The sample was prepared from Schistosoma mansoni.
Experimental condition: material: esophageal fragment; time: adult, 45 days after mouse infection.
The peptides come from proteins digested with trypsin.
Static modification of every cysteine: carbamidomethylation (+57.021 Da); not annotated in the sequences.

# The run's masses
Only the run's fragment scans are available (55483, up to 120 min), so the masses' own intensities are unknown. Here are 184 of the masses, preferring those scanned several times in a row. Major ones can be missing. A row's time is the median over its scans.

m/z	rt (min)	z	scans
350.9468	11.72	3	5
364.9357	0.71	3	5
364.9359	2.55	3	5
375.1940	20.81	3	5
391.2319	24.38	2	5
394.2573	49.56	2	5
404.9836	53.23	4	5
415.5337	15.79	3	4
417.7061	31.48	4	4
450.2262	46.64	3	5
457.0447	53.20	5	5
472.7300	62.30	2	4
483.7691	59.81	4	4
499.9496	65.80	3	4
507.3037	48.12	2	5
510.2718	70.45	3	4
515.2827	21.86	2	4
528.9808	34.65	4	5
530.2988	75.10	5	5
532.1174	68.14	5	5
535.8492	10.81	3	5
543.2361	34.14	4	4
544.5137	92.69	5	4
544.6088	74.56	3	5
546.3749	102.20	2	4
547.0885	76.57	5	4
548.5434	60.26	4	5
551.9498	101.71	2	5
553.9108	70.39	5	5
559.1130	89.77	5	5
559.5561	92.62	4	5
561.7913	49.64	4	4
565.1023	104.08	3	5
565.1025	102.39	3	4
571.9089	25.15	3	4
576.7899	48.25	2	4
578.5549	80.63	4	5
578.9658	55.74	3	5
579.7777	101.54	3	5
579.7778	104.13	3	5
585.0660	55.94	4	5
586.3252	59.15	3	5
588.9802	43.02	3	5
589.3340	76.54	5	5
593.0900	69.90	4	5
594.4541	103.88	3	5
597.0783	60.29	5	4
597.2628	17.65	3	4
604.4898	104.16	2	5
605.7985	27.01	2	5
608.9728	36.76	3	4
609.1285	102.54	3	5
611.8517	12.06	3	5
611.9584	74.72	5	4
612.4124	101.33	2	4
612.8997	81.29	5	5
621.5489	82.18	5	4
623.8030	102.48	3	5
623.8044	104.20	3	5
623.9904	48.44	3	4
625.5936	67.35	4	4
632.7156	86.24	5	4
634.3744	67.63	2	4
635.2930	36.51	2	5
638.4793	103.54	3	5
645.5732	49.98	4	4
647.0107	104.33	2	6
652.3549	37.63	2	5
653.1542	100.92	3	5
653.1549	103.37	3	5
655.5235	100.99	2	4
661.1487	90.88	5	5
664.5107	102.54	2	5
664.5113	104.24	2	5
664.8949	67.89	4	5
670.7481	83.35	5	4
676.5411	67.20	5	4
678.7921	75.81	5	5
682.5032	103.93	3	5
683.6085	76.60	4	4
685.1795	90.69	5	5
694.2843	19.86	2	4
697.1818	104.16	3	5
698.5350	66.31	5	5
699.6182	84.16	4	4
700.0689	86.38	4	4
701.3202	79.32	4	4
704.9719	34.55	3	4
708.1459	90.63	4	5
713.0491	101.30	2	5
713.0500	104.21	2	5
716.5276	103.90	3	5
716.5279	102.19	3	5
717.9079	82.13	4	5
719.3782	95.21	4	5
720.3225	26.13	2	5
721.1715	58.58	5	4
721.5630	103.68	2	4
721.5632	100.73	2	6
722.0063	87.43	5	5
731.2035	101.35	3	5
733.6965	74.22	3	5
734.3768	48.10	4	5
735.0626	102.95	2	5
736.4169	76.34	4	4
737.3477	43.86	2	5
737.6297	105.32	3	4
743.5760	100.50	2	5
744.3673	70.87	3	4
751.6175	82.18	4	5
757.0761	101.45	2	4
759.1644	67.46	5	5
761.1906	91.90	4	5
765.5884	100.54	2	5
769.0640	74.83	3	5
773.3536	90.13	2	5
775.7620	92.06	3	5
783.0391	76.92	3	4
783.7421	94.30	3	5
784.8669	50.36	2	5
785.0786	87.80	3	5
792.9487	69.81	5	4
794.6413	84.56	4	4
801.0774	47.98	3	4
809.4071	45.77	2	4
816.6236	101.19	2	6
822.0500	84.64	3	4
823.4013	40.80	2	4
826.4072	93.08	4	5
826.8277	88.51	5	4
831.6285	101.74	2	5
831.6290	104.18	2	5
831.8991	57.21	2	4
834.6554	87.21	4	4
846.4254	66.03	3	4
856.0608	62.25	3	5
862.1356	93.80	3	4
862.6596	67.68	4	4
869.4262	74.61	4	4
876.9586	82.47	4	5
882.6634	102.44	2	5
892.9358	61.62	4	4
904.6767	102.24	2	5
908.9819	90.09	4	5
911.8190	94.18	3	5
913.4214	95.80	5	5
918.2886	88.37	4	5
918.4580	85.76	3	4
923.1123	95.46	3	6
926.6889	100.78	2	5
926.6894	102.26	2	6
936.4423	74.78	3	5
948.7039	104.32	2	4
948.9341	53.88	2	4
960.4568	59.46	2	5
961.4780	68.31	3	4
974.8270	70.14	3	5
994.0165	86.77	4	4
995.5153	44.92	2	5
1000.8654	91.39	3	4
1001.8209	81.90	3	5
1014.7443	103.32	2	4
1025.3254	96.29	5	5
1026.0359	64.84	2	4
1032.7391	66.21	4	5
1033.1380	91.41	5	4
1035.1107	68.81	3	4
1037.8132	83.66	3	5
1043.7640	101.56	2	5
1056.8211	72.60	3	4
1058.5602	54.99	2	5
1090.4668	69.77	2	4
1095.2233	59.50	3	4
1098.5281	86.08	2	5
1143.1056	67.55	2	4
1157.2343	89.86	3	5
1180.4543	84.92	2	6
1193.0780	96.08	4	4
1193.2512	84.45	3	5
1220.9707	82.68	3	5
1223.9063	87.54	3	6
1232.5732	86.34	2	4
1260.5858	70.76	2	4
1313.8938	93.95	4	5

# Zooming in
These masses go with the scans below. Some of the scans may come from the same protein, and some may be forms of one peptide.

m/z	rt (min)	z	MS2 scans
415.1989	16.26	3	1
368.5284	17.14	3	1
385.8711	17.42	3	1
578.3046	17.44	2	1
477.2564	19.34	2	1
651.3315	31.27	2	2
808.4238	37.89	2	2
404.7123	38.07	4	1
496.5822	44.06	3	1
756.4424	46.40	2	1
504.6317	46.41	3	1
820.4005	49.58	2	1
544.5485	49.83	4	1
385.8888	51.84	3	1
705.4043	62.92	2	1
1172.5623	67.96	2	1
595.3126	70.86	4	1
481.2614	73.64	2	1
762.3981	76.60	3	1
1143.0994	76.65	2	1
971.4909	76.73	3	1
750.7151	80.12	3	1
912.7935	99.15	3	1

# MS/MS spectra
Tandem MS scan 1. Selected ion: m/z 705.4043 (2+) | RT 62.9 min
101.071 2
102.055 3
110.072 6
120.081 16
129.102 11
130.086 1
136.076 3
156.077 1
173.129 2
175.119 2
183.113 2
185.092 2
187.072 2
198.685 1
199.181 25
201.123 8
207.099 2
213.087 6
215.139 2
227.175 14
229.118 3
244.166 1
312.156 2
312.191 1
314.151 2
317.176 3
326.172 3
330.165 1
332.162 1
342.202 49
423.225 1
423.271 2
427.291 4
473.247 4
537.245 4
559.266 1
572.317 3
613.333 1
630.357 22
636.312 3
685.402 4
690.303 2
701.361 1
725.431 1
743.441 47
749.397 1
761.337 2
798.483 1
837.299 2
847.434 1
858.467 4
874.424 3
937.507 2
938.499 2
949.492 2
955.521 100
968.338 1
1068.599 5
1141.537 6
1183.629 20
ID: IIDIPDIPITSGR
How sure: near certain, 99%
Peak identities: {"y1": 175.119, "internal PD-CO": 185.092, "a2": 199.181, "internal ID-CO": 201.123, "internal PD": 213.087, "internal IT": 215.139, "b2": 227.175, "internal ID": 229.118, "internal PIT": 312.191, "internal DIP": 326.172, "b3": 342.202, "internal PDIP": 423.225, "y6-NH3": 613.333, "y6": 630.357, "y7-H2O": 725.431, "y7": 743.441, "y8": 858.467, "y9-H2O": 937.507, "y9-NH3": 938.499, "y9": 955.521, "y10": 1068.599, "y11": 1183.629}
Probably co-isolated: DAEVKPSDIGEIILVGGM(ox)TR [z=3] - b2 187.072, y5 537.245, y6 636.312, y7 749.397, b11 1141.537

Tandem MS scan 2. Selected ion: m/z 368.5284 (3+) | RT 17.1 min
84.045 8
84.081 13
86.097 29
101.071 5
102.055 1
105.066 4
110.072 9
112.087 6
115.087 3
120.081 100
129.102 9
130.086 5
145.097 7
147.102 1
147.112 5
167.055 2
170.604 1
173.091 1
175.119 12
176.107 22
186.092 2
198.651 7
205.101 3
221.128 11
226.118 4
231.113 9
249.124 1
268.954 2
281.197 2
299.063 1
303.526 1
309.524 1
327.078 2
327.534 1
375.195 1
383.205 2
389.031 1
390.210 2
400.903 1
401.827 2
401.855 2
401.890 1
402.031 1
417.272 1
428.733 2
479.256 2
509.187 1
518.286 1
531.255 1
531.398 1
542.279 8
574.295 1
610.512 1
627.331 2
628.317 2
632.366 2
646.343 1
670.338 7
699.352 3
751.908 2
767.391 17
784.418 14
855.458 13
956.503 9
ID: FTAPQNNRR
How sure: near certain, 98%
Peak identities: {"imm(Q-NH3)": 84.045, "imm(Q)": 101.071, "imm(R-NH3)": 112.087, "imm(F)": 120.081, "internal TA-CO": 145.097, "internal TA": 173.091, "y1": 175.119, "a2": 221.128, "internal PQ": 226.118, "b2-H2O": 231.113, "b2": 249.124, "y4-NH3": 542.279, "y5-NH3": 670.338, "y6-NH3": 767.391, "y6": 784.418, "y7": 855.458, "y8": 956.503}

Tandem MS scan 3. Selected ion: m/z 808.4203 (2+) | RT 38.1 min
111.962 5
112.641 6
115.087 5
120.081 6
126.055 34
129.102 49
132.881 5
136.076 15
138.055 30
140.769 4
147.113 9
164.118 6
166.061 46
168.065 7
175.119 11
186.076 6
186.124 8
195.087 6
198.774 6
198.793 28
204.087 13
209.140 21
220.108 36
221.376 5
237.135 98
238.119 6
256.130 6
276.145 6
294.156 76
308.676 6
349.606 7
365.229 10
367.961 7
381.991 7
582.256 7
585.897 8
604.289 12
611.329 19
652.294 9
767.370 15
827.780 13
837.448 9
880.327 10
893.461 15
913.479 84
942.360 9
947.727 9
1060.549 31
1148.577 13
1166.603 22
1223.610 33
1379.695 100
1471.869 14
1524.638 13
ID: VHGVYFPGTYYGKK
How sure: very likely, 90%
Peak identities: {"imm(F)": 120.081, "y1-H2O": 129.102, "imm(Y)": 136.076, "y1": 147.113, "internal GK": 186.124, "internal HG": 195.087, "a2": 209.140, "b2": 237.135, "internal PGT-H2O": 238.119, "internal PGT": 256.130, "b3-H2O": 276.145, "b3": 294.156, "internal PGTYY": 582.256, "y8": 913.479, "y9": 1060.549, "y10": 1223.610, "y12": 1379.695}

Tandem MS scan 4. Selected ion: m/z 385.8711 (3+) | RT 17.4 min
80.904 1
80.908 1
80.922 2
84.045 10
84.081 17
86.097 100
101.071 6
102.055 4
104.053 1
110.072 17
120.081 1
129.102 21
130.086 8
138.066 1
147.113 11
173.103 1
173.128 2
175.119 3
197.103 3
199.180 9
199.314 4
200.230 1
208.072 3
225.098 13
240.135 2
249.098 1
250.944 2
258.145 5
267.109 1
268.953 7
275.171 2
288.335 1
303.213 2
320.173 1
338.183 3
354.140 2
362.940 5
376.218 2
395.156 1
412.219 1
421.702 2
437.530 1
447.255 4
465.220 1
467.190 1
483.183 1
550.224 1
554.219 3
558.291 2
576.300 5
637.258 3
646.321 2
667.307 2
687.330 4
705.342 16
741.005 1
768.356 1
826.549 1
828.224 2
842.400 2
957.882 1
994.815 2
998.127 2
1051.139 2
ID: ILSHEEATQK
How sure: near certain, 99%
Peak identities: {"imm(E-H2O)": 84.045, "imm(K-NH3)": 84.081, "imm(L/I)": 86.097, "imm(Q)": 101.071, "imm(E)": 102.055, "imm(H)": 110.072, "y1-H2O": 129.102, "y1-NH3": 130.086, "y1": 147.113, "internal SH-CO": 197.103, "a2": 199.180, "internal SH": 225.098, "internal HE-H2O": 249.098, "y2-NH3": 258.145, "internal HE": 267.109, "y2": 275.171, "internal LSH-H2O": 320.173, "internal LSH": 338.183, "internal SHE": 354.140, "y3": 376.218, "y7++": 421.702, "y4": 447.255, "y8++": 465.220, "internal HEEA": 467.190, "internal SHEE": 483.183, "y5-H2O": 558.291, "y5": 576.300, "y6-H2O": 687.330, "y6": 705.342, "y7": 842.400}

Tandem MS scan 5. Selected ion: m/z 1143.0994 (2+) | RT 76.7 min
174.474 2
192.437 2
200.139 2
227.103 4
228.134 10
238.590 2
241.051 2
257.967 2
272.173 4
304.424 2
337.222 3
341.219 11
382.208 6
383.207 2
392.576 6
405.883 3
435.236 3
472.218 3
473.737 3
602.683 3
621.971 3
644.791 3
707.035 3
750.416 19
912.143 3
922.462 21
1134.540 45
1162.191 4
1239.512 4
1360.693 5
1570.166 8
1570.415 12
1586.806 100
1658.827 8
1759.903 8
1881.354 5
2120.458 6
ID: NLLWTAPELLPDGDTTIYPR
How sure: very likely, 90%
Peak identities: {"a2": 200.139, "internal PE": 227.103, "b2": 228.134, "y2": 272.173, "b3": 341.219, "y3": 435.236, "y6": 750.416, "y8": 922.462, "y10": 1134.540, "y14": 1586.806}

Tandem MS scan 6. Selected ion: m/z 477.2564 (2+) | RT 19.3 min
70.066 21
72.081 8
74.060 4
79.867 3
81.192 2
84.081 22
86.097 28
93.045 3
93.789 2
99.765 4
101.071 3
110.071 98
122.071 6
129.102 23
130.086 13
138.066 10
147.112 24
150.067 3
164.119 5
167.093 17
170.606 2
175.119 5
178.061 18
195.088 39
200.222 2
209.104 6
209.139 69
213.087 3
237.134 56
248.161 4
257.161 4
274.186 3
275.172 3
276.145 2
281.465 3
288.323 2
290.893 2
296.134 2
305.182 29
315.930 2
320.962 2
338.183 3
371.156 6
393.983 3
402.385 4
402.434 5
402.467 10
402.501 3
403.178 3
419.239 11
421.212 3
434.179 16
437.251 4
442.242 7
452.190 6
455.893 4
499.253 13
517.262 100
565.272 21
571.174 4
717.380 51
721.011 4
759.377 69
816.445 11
ID: HVTVPDGTK
How sure: near certain, 99%
Peak identities: {"imm(P)": 70.066, "imm(V)": 72.081, "imm(T)": 74.060, "imm(K-NH3)": 84.081, "imm(H)": 110.071, "y1-H2O": 129.102, "y1-NH3": 130.086, "y1": 147.112, "a2": 209.139, "internal PD": 213.087, "b2": 237.134, "y2": 248.161, "y3": 305.182, "b3": 338.183, "internal PDGT": 371.156, "y4-NH3": 403.178, "b4-H2O": 419.239, "b4": 437.251, "y5-H2O": 499.253, "y5": 517.262, "y7": 717.380, "y8": 816.445}

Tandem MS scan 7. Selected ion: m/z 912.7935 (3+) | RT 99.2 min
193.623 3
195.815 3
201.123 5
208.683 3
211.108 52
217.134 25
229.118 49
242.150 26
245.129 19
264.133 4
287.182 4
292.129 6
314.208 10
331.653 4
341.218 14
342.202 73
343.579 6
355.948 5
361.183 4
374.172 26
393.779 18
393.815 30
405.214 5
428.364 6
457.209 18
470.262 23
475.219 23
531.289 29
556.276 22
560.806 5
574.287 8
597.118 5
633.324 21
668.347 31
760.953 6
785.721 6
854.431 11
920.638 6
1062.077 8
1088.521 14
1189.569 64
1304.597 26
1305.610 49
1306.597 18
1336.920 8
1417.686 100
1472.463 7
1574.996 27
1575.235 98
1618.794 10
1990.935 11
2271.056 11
ID: (ac)-SVLQYIPFETVIDTSFWHGLADR
How sure: near certain, 99%
Peak identities: {"a2": 201.123, "b2-H2O": 211.108, "internal PF-CO": 217.134, "b2": 229.118, "internal LQ": 242.150, "internal PF": 245.129, "internal QY-CO": 264.133, "internal QY": 292.129, "a3": 314.208, "internal VLQ": 341.218, "b3": 342.202, "y3": 361.183, "internal PFE": 374.172, "internal LQY": 405.214, "b4": 470.262, "internal PFET": 475.219, "y5": 531.289, "internal PFETV": 574.287, "b5": 633.324, "y6": 668.347, "y7": 854.431, "y9": 1088.521, "y10": 1189.569, "y11": 1304.597, "y12": 1417.686}

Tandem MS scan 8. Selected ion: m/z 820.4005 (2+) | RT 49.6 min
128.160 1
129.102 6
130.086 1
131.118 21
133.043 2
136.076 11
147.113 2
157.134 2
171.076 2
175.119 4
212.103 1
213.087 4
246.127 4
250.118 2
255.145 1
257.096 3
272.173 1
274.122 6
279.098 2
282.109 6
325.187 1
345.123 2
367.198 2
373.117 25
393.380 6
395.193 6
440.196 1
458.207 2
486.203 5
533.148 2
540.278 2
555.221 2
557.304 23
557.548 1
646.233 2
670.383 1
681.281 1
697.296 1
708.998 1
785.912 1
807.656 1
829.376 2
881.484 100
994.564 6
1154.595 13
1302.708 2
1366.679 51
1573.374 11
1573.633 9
ID: LCPDCIPNIPTSPR
How sure: near certain, 99%
Peak identities: {"imm(C(cam))": 133.043, "y1": 175.119, "internal PN": 212.103, "internal PD": 213.087, "a2": 246.127, "y2-NH3": 255.145, "y2": 272.173, "b2": 274.122, "internal IPN": 325.187, "internal CPD": 373.117, "a4": 458.207, "b4": 486.203, "internal CPDC": 533.148, "y5-NH3": 540.278, "y5": 557.304, "b5": 646.233, "y6": 670.383, "internal PDCIPN": 697.296, "y8": 881.484, "y9": 994.564, "y10": 1154.595, "y12": 1366.679}

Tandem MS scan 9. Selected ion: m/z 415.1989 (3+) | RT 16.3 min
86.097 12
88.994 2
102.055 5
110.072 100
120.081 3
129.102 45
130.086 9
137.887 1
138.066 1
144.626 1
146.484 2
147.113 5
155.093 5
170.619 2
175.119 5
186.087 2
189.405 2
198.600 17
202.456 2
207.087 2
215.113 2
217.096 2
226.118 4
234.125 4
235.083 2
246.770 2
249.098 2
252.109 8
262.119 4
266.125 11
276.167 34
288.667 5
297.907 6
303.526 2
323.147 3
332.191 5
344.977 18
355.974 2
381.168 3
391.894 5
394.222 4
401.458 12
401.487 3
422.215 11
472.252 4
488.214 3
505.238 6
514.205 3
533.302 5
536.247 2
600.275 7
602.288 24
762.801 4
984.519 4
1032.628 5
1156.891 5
ID: HNFDKPNDTR
How sure: near certain, 99%
Peak identities: {"imm(H)": 110.072, "imm(F)": 120.081, "y1": 175.119, "internal NF-CO": 234.125, "b2-NH3": 235.083, "b2": 252.109, "internal NF": 262.119, "y2": 276.167, "b3-H2O": 381.168, "y4-NH3": 488.214, "y4": 505.238, "b4": 514.205, "y5": 602.288}

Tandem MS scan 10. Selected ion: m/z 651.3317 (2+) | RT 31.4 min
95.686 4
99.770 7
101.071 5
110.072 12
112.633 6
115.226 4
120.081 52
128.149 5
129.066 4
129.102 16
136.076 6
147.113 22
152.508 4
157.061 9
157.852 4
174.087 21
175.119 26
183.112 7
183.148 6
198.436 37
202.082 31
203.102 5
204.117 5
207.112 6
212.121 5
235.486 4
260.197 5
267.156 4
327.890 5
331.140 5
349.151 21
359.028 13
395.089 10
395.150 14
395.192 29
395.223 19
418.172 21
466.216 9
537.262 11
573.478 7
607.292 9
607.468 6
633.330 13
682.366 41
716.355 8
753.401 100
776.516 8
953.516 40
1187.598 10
ID: NSFSIAGNNHLK
How sure: near certain, 99%
Peak identities: {"internal AG-CO": 101.071, "imm(H)": 110.072, "imm(F)": 120.081, "internal AG": 129.066, "y1-H2O": 129.102, "y1": 147.113, "a2": 174.087, "b2": 202.082, "y2": 260.197, "b3-H2O": 331.140, "b3": 349.151, "b4-H2O": 418.172, "y6": 682.366, "y7": 753.401, "y9": 953.516}

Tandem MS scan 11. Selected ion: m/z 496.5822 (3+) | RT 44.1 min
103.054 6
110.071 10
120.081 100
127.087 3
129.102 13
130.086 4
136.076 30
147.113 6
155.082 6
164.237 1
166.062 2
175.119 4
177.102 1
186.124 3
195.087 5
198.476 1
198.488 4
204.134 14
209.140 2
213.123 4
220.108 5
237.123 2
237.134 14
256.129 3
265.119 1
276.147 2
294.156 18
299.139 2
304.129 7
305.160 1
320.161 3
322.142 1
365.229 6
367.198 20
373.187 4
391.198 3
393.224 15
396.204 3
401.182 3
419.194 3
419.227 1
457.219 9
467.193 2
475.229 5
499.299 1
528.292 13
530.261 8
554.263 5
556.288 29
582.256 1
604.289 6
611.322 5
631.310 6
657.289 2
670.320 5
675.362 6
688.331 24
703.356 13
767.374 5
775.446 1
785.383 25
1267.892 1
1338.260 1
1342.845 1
Against scan 3, the neutral mass is about 128.10 Da lighter. Recurring here: scan 3's b2, b3 and y1. Shifted by that mass: scan 3's y8 to 785.383 (y7 here).
ID: VHGVYFPGTYYGK
How sure: near certain, 99%
Peak identities: {"imm(H)": 110.071, "imm(F)": 120.081, "internal PG-CO": 127.087, "y1-H2O": 129.102, "y1-NH3": 130.086, "imm(Y)": 136.076, "y1": 147.113, "internal PG": 155.082, "y2-H2O": 186.124, "internal HG": 195.087, "y2": 204.134, "a2": 209.140, "internal TY-CO": 237.123, "b2": 237.134, "internal PGT": 256.129, "internal TY": 265.119, "b3-H2O": 276.147, "b3": 294.156, "internal GTY-H2O": 304.129, "internal GVY": 320.161, "internal GTY": 322.142, "a4": 365.229, "y3": 367.198, "b4": 393.224, "internal PGTY": 419.194, "internal HGVY": 457.219, "a5": 528.292, "y4": 530.261, "b5": 556.288, "internal PGTYY": 582.256, "y5": 631.310, "y6-H2O": 670.320, "a6": 675.362, "y6": 688.331, "b6": 703.356, "y7-H2O": 767.374, "y7": 785.383}

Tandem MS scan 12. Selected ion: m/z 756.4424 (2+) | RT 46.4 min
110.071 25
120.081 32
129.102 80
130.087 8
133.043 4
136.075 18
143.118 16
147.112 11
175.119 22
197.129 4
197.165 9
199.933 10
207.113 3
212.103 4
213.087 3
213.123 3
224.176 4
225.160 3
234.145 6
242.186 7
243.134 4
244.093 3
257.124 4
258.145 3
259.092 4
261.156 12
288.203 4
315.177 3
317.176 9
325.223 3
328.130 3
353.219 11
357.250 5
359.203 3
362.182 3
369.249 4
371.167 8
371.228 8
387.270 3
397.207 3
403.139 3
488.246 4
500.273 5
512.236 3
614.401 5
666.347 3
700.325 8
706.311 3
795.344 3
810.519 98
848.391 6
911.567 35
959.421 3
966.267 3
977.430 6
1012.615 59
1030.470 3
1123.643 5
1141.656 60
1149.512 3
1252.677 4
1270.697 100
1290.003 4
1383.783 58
ID: KLEETTPVNIVLR
How sure: near certain, 99%
Peak identities: {"y1": 175.119, "internal PV": 197.129, "b2-H2O": 224.176, "b2-NH3": 225.160, "b2": 242.186, "internal LE": 243.134, "internal EE": 259.092, "y2": 288.203, "b3-H2O": 353.219, "b3": 371.228, "y3": 387.270, "b4": 500.273, "y5": 614.401, "y7": 810.519, "y8": 911.567, "y9": 1012.615, "y10-H2O": 1123.643, "y10": 1141.656, "y11": 1270.697, "y12": 1383.783}

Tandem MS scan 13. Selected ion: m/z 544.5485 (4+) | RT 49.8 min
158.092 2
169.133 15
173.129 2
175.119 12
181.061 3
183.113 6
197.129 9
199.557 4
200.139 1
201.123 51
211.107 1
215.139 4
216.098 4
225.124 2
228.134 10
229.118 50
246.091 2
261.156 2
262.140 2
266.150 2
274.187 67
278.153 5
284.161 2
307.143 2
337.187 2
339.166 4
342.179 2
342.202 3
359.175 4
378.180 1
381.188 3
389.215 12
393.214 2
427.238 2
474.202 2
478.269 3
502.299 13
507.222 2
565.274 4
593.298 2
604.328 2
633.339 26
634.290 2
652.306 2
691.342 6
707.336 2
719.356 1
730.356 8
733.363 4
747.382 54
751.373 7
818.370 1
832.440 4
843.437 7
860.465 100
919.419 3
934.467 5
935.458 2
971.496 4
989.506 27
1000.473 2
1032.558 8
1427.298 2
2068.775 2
ID: SGVHPSSVPVPVSIIDKVDDK
How sure: very likely, 90%
Peak identities: {"y2": 262.140, "y7+++": 278.153, "b4": 381.188, "b6": 565.274, "y5": 604.328, "b7-H2O": 634.290, "b7": 652.306, "y6": 719.356, "b8-H2O": 733.363, "b8": 751.373, "y7": 832.440, "y9": 1032.558}
Probably co-isolated: SQFKAELDDAHNQVDSIMK [z=4] - b2 216.098, y4 478.269, y5 593.298, b6 691.342, y8 934.467

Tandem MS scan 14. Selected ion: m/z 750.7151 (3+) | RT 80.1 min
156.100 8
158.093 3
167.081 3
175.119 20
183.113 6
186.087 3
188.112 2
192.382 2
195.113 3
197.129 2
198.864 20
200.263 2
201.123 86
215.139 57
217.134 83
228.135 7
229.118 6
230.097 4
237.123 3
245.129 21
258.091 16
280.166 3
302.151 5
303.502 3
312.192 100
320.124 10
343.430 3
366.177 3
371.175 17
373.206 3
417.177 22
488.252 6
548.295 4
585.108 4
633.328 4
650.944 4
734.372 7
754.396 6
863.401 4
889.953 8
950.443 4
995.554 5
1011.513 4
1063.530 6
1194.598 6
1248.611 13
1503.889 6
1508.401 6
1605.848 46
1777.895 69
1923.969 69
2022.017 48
ID: DIPFGDVQLGQLSEWFSRR
How sure: very likely, 90%
Peak identities: {"y1-NH3": 158.093, "y1": 175.119, "a2": 201.123, "b2": 229.118, "internal PFG": 302.151, "internal FGD": 320.124, "internal PFGD": 417.177, "y4-NH3": 548.295, "y10++": 633.328, "y5-NH3": 734.372, "y7-NH3": 950.443, "y17++": 1011.513, "y8-NH3": 1063.530, "y10-NH3": 1248.611, "y13": 1605.848, "y15": 1777.895, "y17": 2022.017}

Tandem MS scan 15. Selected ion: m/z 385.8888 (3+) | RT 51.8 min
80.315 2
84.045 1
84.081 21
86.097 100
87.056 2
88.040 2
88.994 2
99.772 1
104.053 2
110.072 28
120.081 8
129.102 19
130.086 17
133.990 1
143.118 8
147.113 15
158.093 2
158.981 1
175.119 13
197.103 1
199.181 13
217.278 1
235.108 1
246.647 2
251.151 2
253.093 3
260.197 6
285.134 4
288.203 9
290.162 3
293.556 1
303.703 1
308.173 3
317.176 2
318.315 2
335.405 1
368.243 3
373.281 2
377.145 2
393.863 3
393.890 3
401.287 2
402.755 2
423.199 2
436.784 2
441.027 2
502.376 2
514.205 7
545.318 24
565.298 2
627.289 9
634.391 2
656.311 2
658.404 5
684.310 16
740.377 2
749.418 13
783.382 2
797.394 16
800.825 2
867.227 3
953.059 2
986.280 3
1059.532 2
ID: VGLHDFNLLK
How sure: near certain, 99%
Peak identities: {"imm(K-NH3)": 84.081, "imm(L/I)": 86.097, "imm(N)": 87.056, "imm(D)": 88.040, "imm(H)": 110.072, "imm(F)": 120.081, "a2": 129.102, "y1-NH3": 130.086, "y1": 147.113, "internal LH": 251.151, "internal HD": 253.093, "y2": 260.197, "internal GLH": 308.173, "y3": 373.281, "internal DFN": 377.145, "internal GLHD": 423.199, "internal HDFN": 514.205, "y5": 634.391, "y6": 749.418, "b7": 783.382}

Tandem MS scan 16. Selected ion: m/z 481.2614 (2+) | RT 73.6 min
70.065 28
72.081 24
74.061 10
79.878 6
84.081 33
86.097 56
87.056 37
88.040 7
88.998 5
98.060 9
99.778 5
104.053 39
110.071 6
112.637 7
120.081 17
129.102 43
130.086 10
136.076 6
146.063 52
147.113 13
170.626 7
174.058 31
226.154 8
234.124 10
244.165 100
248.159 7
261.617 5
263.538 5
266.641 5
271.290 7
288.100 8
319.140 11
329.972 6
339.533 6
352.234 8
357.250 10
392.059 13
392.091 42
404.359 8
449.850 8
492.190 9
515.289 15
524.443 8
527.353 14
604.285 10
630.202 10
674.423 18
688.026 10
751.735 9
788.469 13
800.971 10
ID: (ac)-MNFGLLPK
How sure: near certain, 99%
Peak identities: {"imm(P)": 70.065, "imm(K-NH3)": 84.081, "imm(L/I)": 86.097, "imm(N)": 87.056, "imm(M)": 104.053, "imm(F)": 120.081, "y1-H2O": 129.102, "y1-NH3": 130.086, "a1": 146.063, "y1": 147.113, "b1": 174.058, "y2-H2O": 226.154, "y2": 244.165, "b2": 288.100, "internal NFG": 319.140, "y3": 357.250, "b4": 492.190, "y5": 527.353, "y6": 674.423, "y7": 788.469}

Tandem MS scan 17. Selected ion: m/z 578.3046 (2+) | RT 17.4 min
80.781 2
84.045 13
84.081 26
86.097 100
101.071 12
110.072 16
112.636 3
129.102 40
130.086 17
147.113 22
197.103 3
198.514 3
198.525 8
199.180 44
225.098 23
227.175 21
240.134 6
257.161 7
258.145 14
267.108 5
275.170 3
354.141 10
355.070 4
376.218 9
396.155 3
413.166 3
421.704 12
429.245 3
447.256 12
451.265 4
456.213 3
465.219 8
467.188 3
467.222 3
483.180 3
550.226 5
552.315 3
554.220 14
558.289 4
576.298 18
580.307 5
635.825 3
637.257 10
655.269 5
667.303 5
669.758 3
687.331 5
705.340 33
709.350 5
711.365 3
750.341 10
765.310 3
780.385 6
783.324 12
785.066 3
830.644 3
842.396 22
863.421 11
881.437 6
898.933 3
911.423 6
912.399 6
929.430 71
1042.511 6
Same neutral mass as scan 4, in a different charge state and at about the same time. Shared peaks include that scan's y2, y3, y4, y5, y6, y7, y7++ and y8++.
ID: ILSHEEATQK
How sure: near certain, 99%
Peak identities: {"imm(E-H2O)": 84.045, "imm(K-NH3)": 84.081, "imm(L/I)": 86.097, "imm(Q)": 101.071, "imm(H)": 110.072, "y1-H2O": 129.102, "y1-NH3": 130.086, "y1": 147.113, "internal SH-CO": 197.103, "a2": 199.180, "internal SH": 225.098, "b2": 227.175, "y2-H2O": 257.161, "y2-NH3": 258.145, "internal HE": 267.108, "y2": 275.170, "internal SHE": 354.141, "y3": 376.218, "y7++": 421.704, "y4-H2O": 429.245, "y4": 447.256, "b4": 451.265, "y8-H2O++": 456.213, "y8++": 465.219, "internal HEEA": 467.188, "internal LSHE": 467.222, "internal SHEE": 483.180, "a5": 552.315, "y5-H2O": 558.289, "y5": 576.298, "b5": 580.307, "y6-H2O": 687.331, "y6": 705.340, "b6": 709.350, "b7": 780.385, "y7": 842.396, "b8-H2O": 863.421, "b8": 881.437, "y8-H2O": 911.423, "y8-NH3": 912.399, "y8": 929.430, "y9": 1042.511}

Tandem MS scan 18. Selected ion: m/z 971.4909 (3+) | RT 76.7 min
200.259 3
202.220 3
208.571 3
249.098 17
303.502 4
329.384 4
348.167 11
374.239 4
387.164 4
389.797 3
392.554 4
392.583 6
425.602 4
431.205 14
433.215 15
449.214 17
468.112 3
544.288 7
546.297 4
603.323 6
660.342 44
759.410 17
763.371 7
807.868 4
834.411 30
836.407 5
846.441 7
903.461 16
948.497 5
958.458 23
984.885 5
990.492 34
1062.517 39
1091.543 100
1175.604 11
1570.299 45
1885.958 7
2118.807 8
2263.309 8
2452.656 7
ID: (pyro)-QHVTLSNALDLFTGNNITSGSVGGIGSNR
How sure: near certain, 99%
Peak identities: {"b2": 249.098, "b3": 348.167, "internal TGNN": 387.164, "b4-H2O": 431.205, "y4": 433.215, "b4": 449.214, "b5-H2O": 544.288, "y5": 546.297, "y6": 603.323, "y7": 660.342, "y8": 759.410, "b7": 763.371, "b8": 834.411, "y9": 846.441, "y10": 903.461, "y11": 990.492, "b10": 1062.517, "y12": 1091.543, "b11": 1175.604}

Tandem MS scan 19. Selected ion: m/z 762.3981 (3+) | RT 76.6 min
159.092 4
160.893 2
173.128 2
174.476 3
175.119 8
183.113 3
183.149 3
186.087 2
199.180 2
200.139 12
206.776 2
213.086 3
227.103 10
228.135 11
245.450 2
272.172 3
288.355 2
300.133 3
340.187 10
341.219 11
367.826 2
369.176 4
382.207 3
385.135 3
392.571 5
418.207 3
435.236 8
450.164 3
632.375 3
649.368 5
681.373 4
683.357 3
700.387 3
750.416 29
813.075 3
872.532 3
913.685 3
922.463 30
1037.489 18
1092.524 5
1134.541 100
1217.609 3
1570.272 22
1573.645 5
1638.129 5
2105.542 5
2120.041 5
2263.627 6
Same neutral mass as scan 5, at another charge and at about the same time. Shared peaks include that scan's b2, b3, y2, y3, y6, y8 and y10.
ID: NLLWTAPELLPDGDTTIYPR
How sure: near certain, 99%
Peak identities: {"imm(W)": 159.092, "y1": 175.119, "a2": 200.139, "internal PD": 213.086, "internal PE": 227.103, "b2": 228.135, "y2": 272.172, "internal PEL": 340.187, "b3": 341.219, "internal PDGD": 385.135, "y3-NH3": 418.207, "y3": 435.236, "y5": 649.368, "b6-H2O": 681.373, "y6": 750.416, "y8": 922.463, "y9": 1037.489, "y10": 1134.541}

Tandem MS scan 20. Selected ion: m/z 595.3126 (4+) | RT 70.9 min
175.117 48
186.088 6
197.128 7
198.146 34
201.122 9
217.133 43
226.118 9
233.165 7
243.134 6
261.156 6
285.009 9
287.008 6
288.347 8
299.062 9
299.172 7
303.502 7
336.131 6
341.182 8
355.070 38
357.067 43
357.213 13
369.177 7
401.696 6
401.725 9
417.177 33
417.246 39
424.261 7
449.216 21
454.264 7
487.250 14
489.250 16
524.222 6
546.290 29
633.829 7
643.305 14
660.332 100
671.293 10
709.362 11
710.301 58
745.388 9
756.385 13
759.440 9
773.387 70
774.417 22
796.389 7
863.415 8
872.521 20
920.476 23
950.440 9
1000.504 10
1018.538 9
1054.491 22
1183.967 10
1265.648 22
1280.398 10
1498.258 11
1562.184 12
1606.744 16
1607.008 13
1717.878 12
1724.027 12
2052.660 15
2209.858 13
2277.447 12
ID: KDIPFGDVQLGQLSEWFSRR
How sure: very likely, 90%
Peak identities: {"y1": 175.117, "b2-H2O": 226.118, "b3": 357.213, "b4": 454.264, "y12-NH3++": 745.388, "b7": 773.387, "y6-NH3": 863.415, "y7-NH3": 950.440, "b9": 1000.504, "y10": 1265.648}
Probably co-isolated: WHRDDPFVSMSPFLNELER [z=4] - y3 417.246, y4 546.290, y5 660.332, b5 710.301, y7 920.476

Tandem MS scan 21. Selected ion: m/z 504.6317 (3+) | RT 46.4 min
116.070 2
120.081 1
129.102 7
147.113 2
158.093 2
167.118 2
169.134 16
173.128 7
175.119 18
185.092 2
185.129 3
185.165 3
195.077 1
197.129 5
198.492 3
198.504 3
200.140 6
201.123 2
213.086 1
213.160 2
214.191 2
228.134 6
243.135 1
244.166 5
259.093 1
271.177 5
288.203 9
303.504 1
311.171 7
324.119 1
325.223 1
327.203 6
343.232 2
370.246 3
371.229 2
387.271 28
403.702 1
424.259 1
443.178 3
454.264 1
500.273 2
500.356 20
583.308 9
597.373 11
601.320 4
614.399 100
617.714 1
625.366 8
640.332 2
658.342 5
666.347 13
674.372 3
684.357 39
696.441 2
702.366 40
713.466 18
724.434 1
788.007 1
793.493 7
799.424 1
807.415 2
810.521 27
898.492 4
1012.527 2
The same neutral mass as scan 12, in a different charge state and at about the same time. The peaks in common include that scan's b3, b4, y1, y2, y3, y5 and y7.
ID: KLEETTPVNIVLR
How sure: near certain, 99%
Peak identities: {"y1-NH3": 158.093, "internal PV-CO": 169.134, "y1": 175.119, "internal IV-CO": 185.165, "internal PV": 197.129, "internal NI-CO": 200.140, "internal IV": 213.160, "a2": 214.191, "internal NI": 228.134, "internal LE": 243.135, "internal EE": 259.093, "y2-NH3": 271.177, "y2": 288.203, "internal PVN": 311.171, "internal VNI": 327.203, "a3": 343.232, "y3-NH3": 370.246, "b3": 371.229, "y3": 387.271, "internal PVNI": 424.259, "b4": 500.273, "y4": 500.356, "b5-H2O": 583.308, "y5-NH3": 597.373, "b5": 601.320, "y5": 614.399, "a6": 674.372, "b6-H2O": 684.357, "y6-NH3": 696.441, "b6": 702.366, "y6": 713.466, "y7-NH3": 793.493, "b7": 799.424, "y7": 810.521, "b8": 898.492, "b9": 1012.527}

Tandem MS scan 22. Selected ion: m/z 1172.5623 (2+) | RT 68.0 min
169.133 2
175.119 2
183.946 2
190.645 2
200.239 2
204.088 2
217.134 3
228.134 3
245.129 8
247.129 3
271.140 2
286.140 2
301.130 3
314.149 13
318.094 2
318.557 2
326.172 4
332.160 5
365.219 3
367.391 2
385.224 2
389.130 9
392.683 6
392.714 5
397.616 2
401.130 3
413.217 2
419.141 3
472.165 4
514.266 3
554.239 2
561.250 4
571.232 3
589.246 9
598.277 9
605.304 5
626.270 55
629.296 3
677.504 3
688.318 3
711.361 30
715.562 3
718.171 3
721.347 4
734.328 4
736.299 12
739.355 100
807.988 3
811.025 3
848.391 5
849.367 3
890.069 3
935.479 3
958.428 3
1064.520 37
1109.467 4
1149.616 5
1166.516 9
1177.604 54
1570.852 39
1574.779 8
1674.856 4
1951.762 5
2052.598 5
ID: no reliable match

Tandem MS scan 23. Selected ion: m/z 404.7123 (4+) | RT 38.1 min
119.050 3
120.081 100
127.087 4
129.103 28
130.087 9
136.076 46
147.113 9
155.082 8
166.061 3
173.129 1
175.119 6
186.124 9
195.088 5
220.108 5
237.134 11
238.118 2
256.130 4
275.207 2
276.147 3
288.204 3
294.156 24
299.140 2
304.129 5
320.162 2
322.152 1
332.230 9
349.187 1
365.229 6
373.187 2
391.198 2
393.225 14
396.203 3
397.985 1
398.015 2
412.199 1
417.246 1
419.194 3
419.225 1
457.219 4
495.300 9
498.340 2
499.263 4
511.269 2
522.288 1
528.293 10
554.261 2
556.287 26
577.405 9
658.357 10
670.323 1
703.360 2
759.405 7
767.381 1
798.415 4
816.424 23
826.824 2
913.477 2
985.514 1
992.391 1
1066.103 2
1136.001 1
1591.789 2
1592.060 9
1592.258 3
Same neutral mass as scan 3, in a different charge state and at about the same time. Recurring here: that scan's b2, b3, y1 and y8.
ID: VHGVYFPGTYYGKK
How sure: near certain, 99%
Peak identities: {"imm(F)": 120.081, "internal PG-CO": 127.087, "y1-H2O": 129.103, "y1-NH3": 130.087, "imm(Y)": 136.076, "y1": 147.113, "internal PG": 155.082, "internal GK": 186.124, "internal HG": 195.088, "b2": 237.134, "internal PGT-H2O": 238.118, "internal PGT": 256.130, "y2": 275.207, "b3-H2O": 276.147, "b3": 294.156, "internal GVY": 320.162, "y3": 332.230, "internal YGK": 349.187, "a4": 365.229, "b4": 393.225, "internal PGTY": 419.194, "internal HGVY": 457.219, "a5": 528.293, "b5": 556.287, "y5": 658.357, "b6": 703.360, "y6": 759.405, "y7-H2O": 798.415, "y7": 816.424, "y8": 913.477}

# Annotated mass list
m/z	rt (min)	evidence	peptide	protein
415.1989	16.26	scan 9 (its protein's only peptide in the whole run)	HNFDKPNDTR	tRNA(His) guanylyltransferase (A0A5K4FAI5) (rests on one peptide)
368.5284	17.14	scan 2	FTAPQNNRR	PDZ domain-containing protein (A0A3Q0KF90)
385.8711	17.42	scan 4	ILSHEEATQK	PDZ domain-containing protein (A0A3Q0KF90)
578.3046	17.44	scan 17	ILSHEEATQK	PDZ domain-containing protein (A0A3Q0KF90)
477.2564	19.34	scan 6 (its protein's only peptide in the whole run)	HVTVPDGTK	Putative rab-18 (G4V7H8) (rests on one peptide)
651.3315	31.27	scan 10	NSFSIAGNNHLK	PDZ domain-containing protein (A0A3Q0KF90)
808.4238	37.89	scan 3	VHGVYFPGTYYGKK	ATP synthase f chain, mitochondrial-related (G4LVE7)
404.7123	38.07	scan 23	VHGVYFPGTYYGKK	ATP synthase f chain, mitochondrial-related (G4LVE7)
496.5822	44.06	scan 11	VHGVYFPGTYYGK	ATP synthase f chain, mitochondrial-related (G4LVE7)
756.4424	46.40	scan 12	KLEETTPVNIVLR	PDZ domain-containing protein (A0A3Q0KF90)
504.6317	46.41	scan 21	KLEETTPVNIVLR	PDZ domain-containing protein (A0A3Q0KF90)
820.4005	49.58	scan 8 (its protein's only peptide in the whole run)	LCPDCIPNIPTSPR	UDP-N-acetylglucosamine--dolichyl-phosphate N-acetylglucosaminephosphotransferase (A0A3Q0KFU7) (rests on one peptide)
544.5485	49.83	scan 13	SGVHPSSVPVPVSIIDKVDDK	protein kinase C (A0A3Q0KJD6)
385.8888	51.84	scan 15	VGLHDFNLLK	protein kinase C (A0A3Q0KJD6)
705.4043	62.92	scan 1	IIDIPDIPITSGR	protein kinase C (A0A3Q0KJD6)
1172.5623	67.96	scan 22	not assigned	-
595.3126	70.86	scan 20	KDIPFGDVQLGQLSEWFSRR	ATP synthase f chain, mitochondrial-related (G4LVE7)
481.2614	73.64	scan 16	(ac)-MNFGLLPK	ATP synthase f chain, mitochondrial-related (G4LVE7)
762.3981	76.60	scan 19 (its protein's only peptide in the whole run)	NLLWTAPELLPDGDTTIYPR	Guanylate cyclase (A0A3Q0KNJ8) (rests on one peptide)
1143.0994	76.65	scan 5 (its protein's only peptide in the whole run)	NLLWTAPELLPDGDTTIYPR	Guanylate cyclase (A0A3Q0KNJ8) (rests on one peptide)
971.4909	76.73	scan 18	(pyro)-QHVTLSNALDLFTGNNITSGSVGGIGSNR	PDZ domain-containing protein (A0A3Q0KF90)
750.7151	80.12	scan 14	DIPFGDVQLGQLSEWFSRR	ATP synthase f chain, mitochondrial-related (G4LVE7)
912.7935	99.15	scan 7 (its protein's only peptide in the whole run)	(ac)-SVLQYIPFETVIDTSFWHGLADR	Ubiquitin-like modifier-activating enzyme ATG7 (A0A5K4F609) (rests on one peptide)

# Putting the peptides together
- Scans 1, 13 and 15: 3 peptides of protein kinase C (A0A3Q0KJD6). These scans cover residues 265-285 and 294-316 of its 654 residues.
- Scans 2, 4, 10, 12, 17, 18 and 21: 5 peptides of PDZ domain-containing protein (A0A3Q0KF90). These scans cover residues 43-96, 149-158 and 189-197 of its 197 residues.
- Scans 3, 11, 14, 16, 20 and 23: 5 peptides of ATP synthase f chain, mitochondrial-related (G4LVE7). These scans cover residues 2-9 and 15-47 of its 108 residues.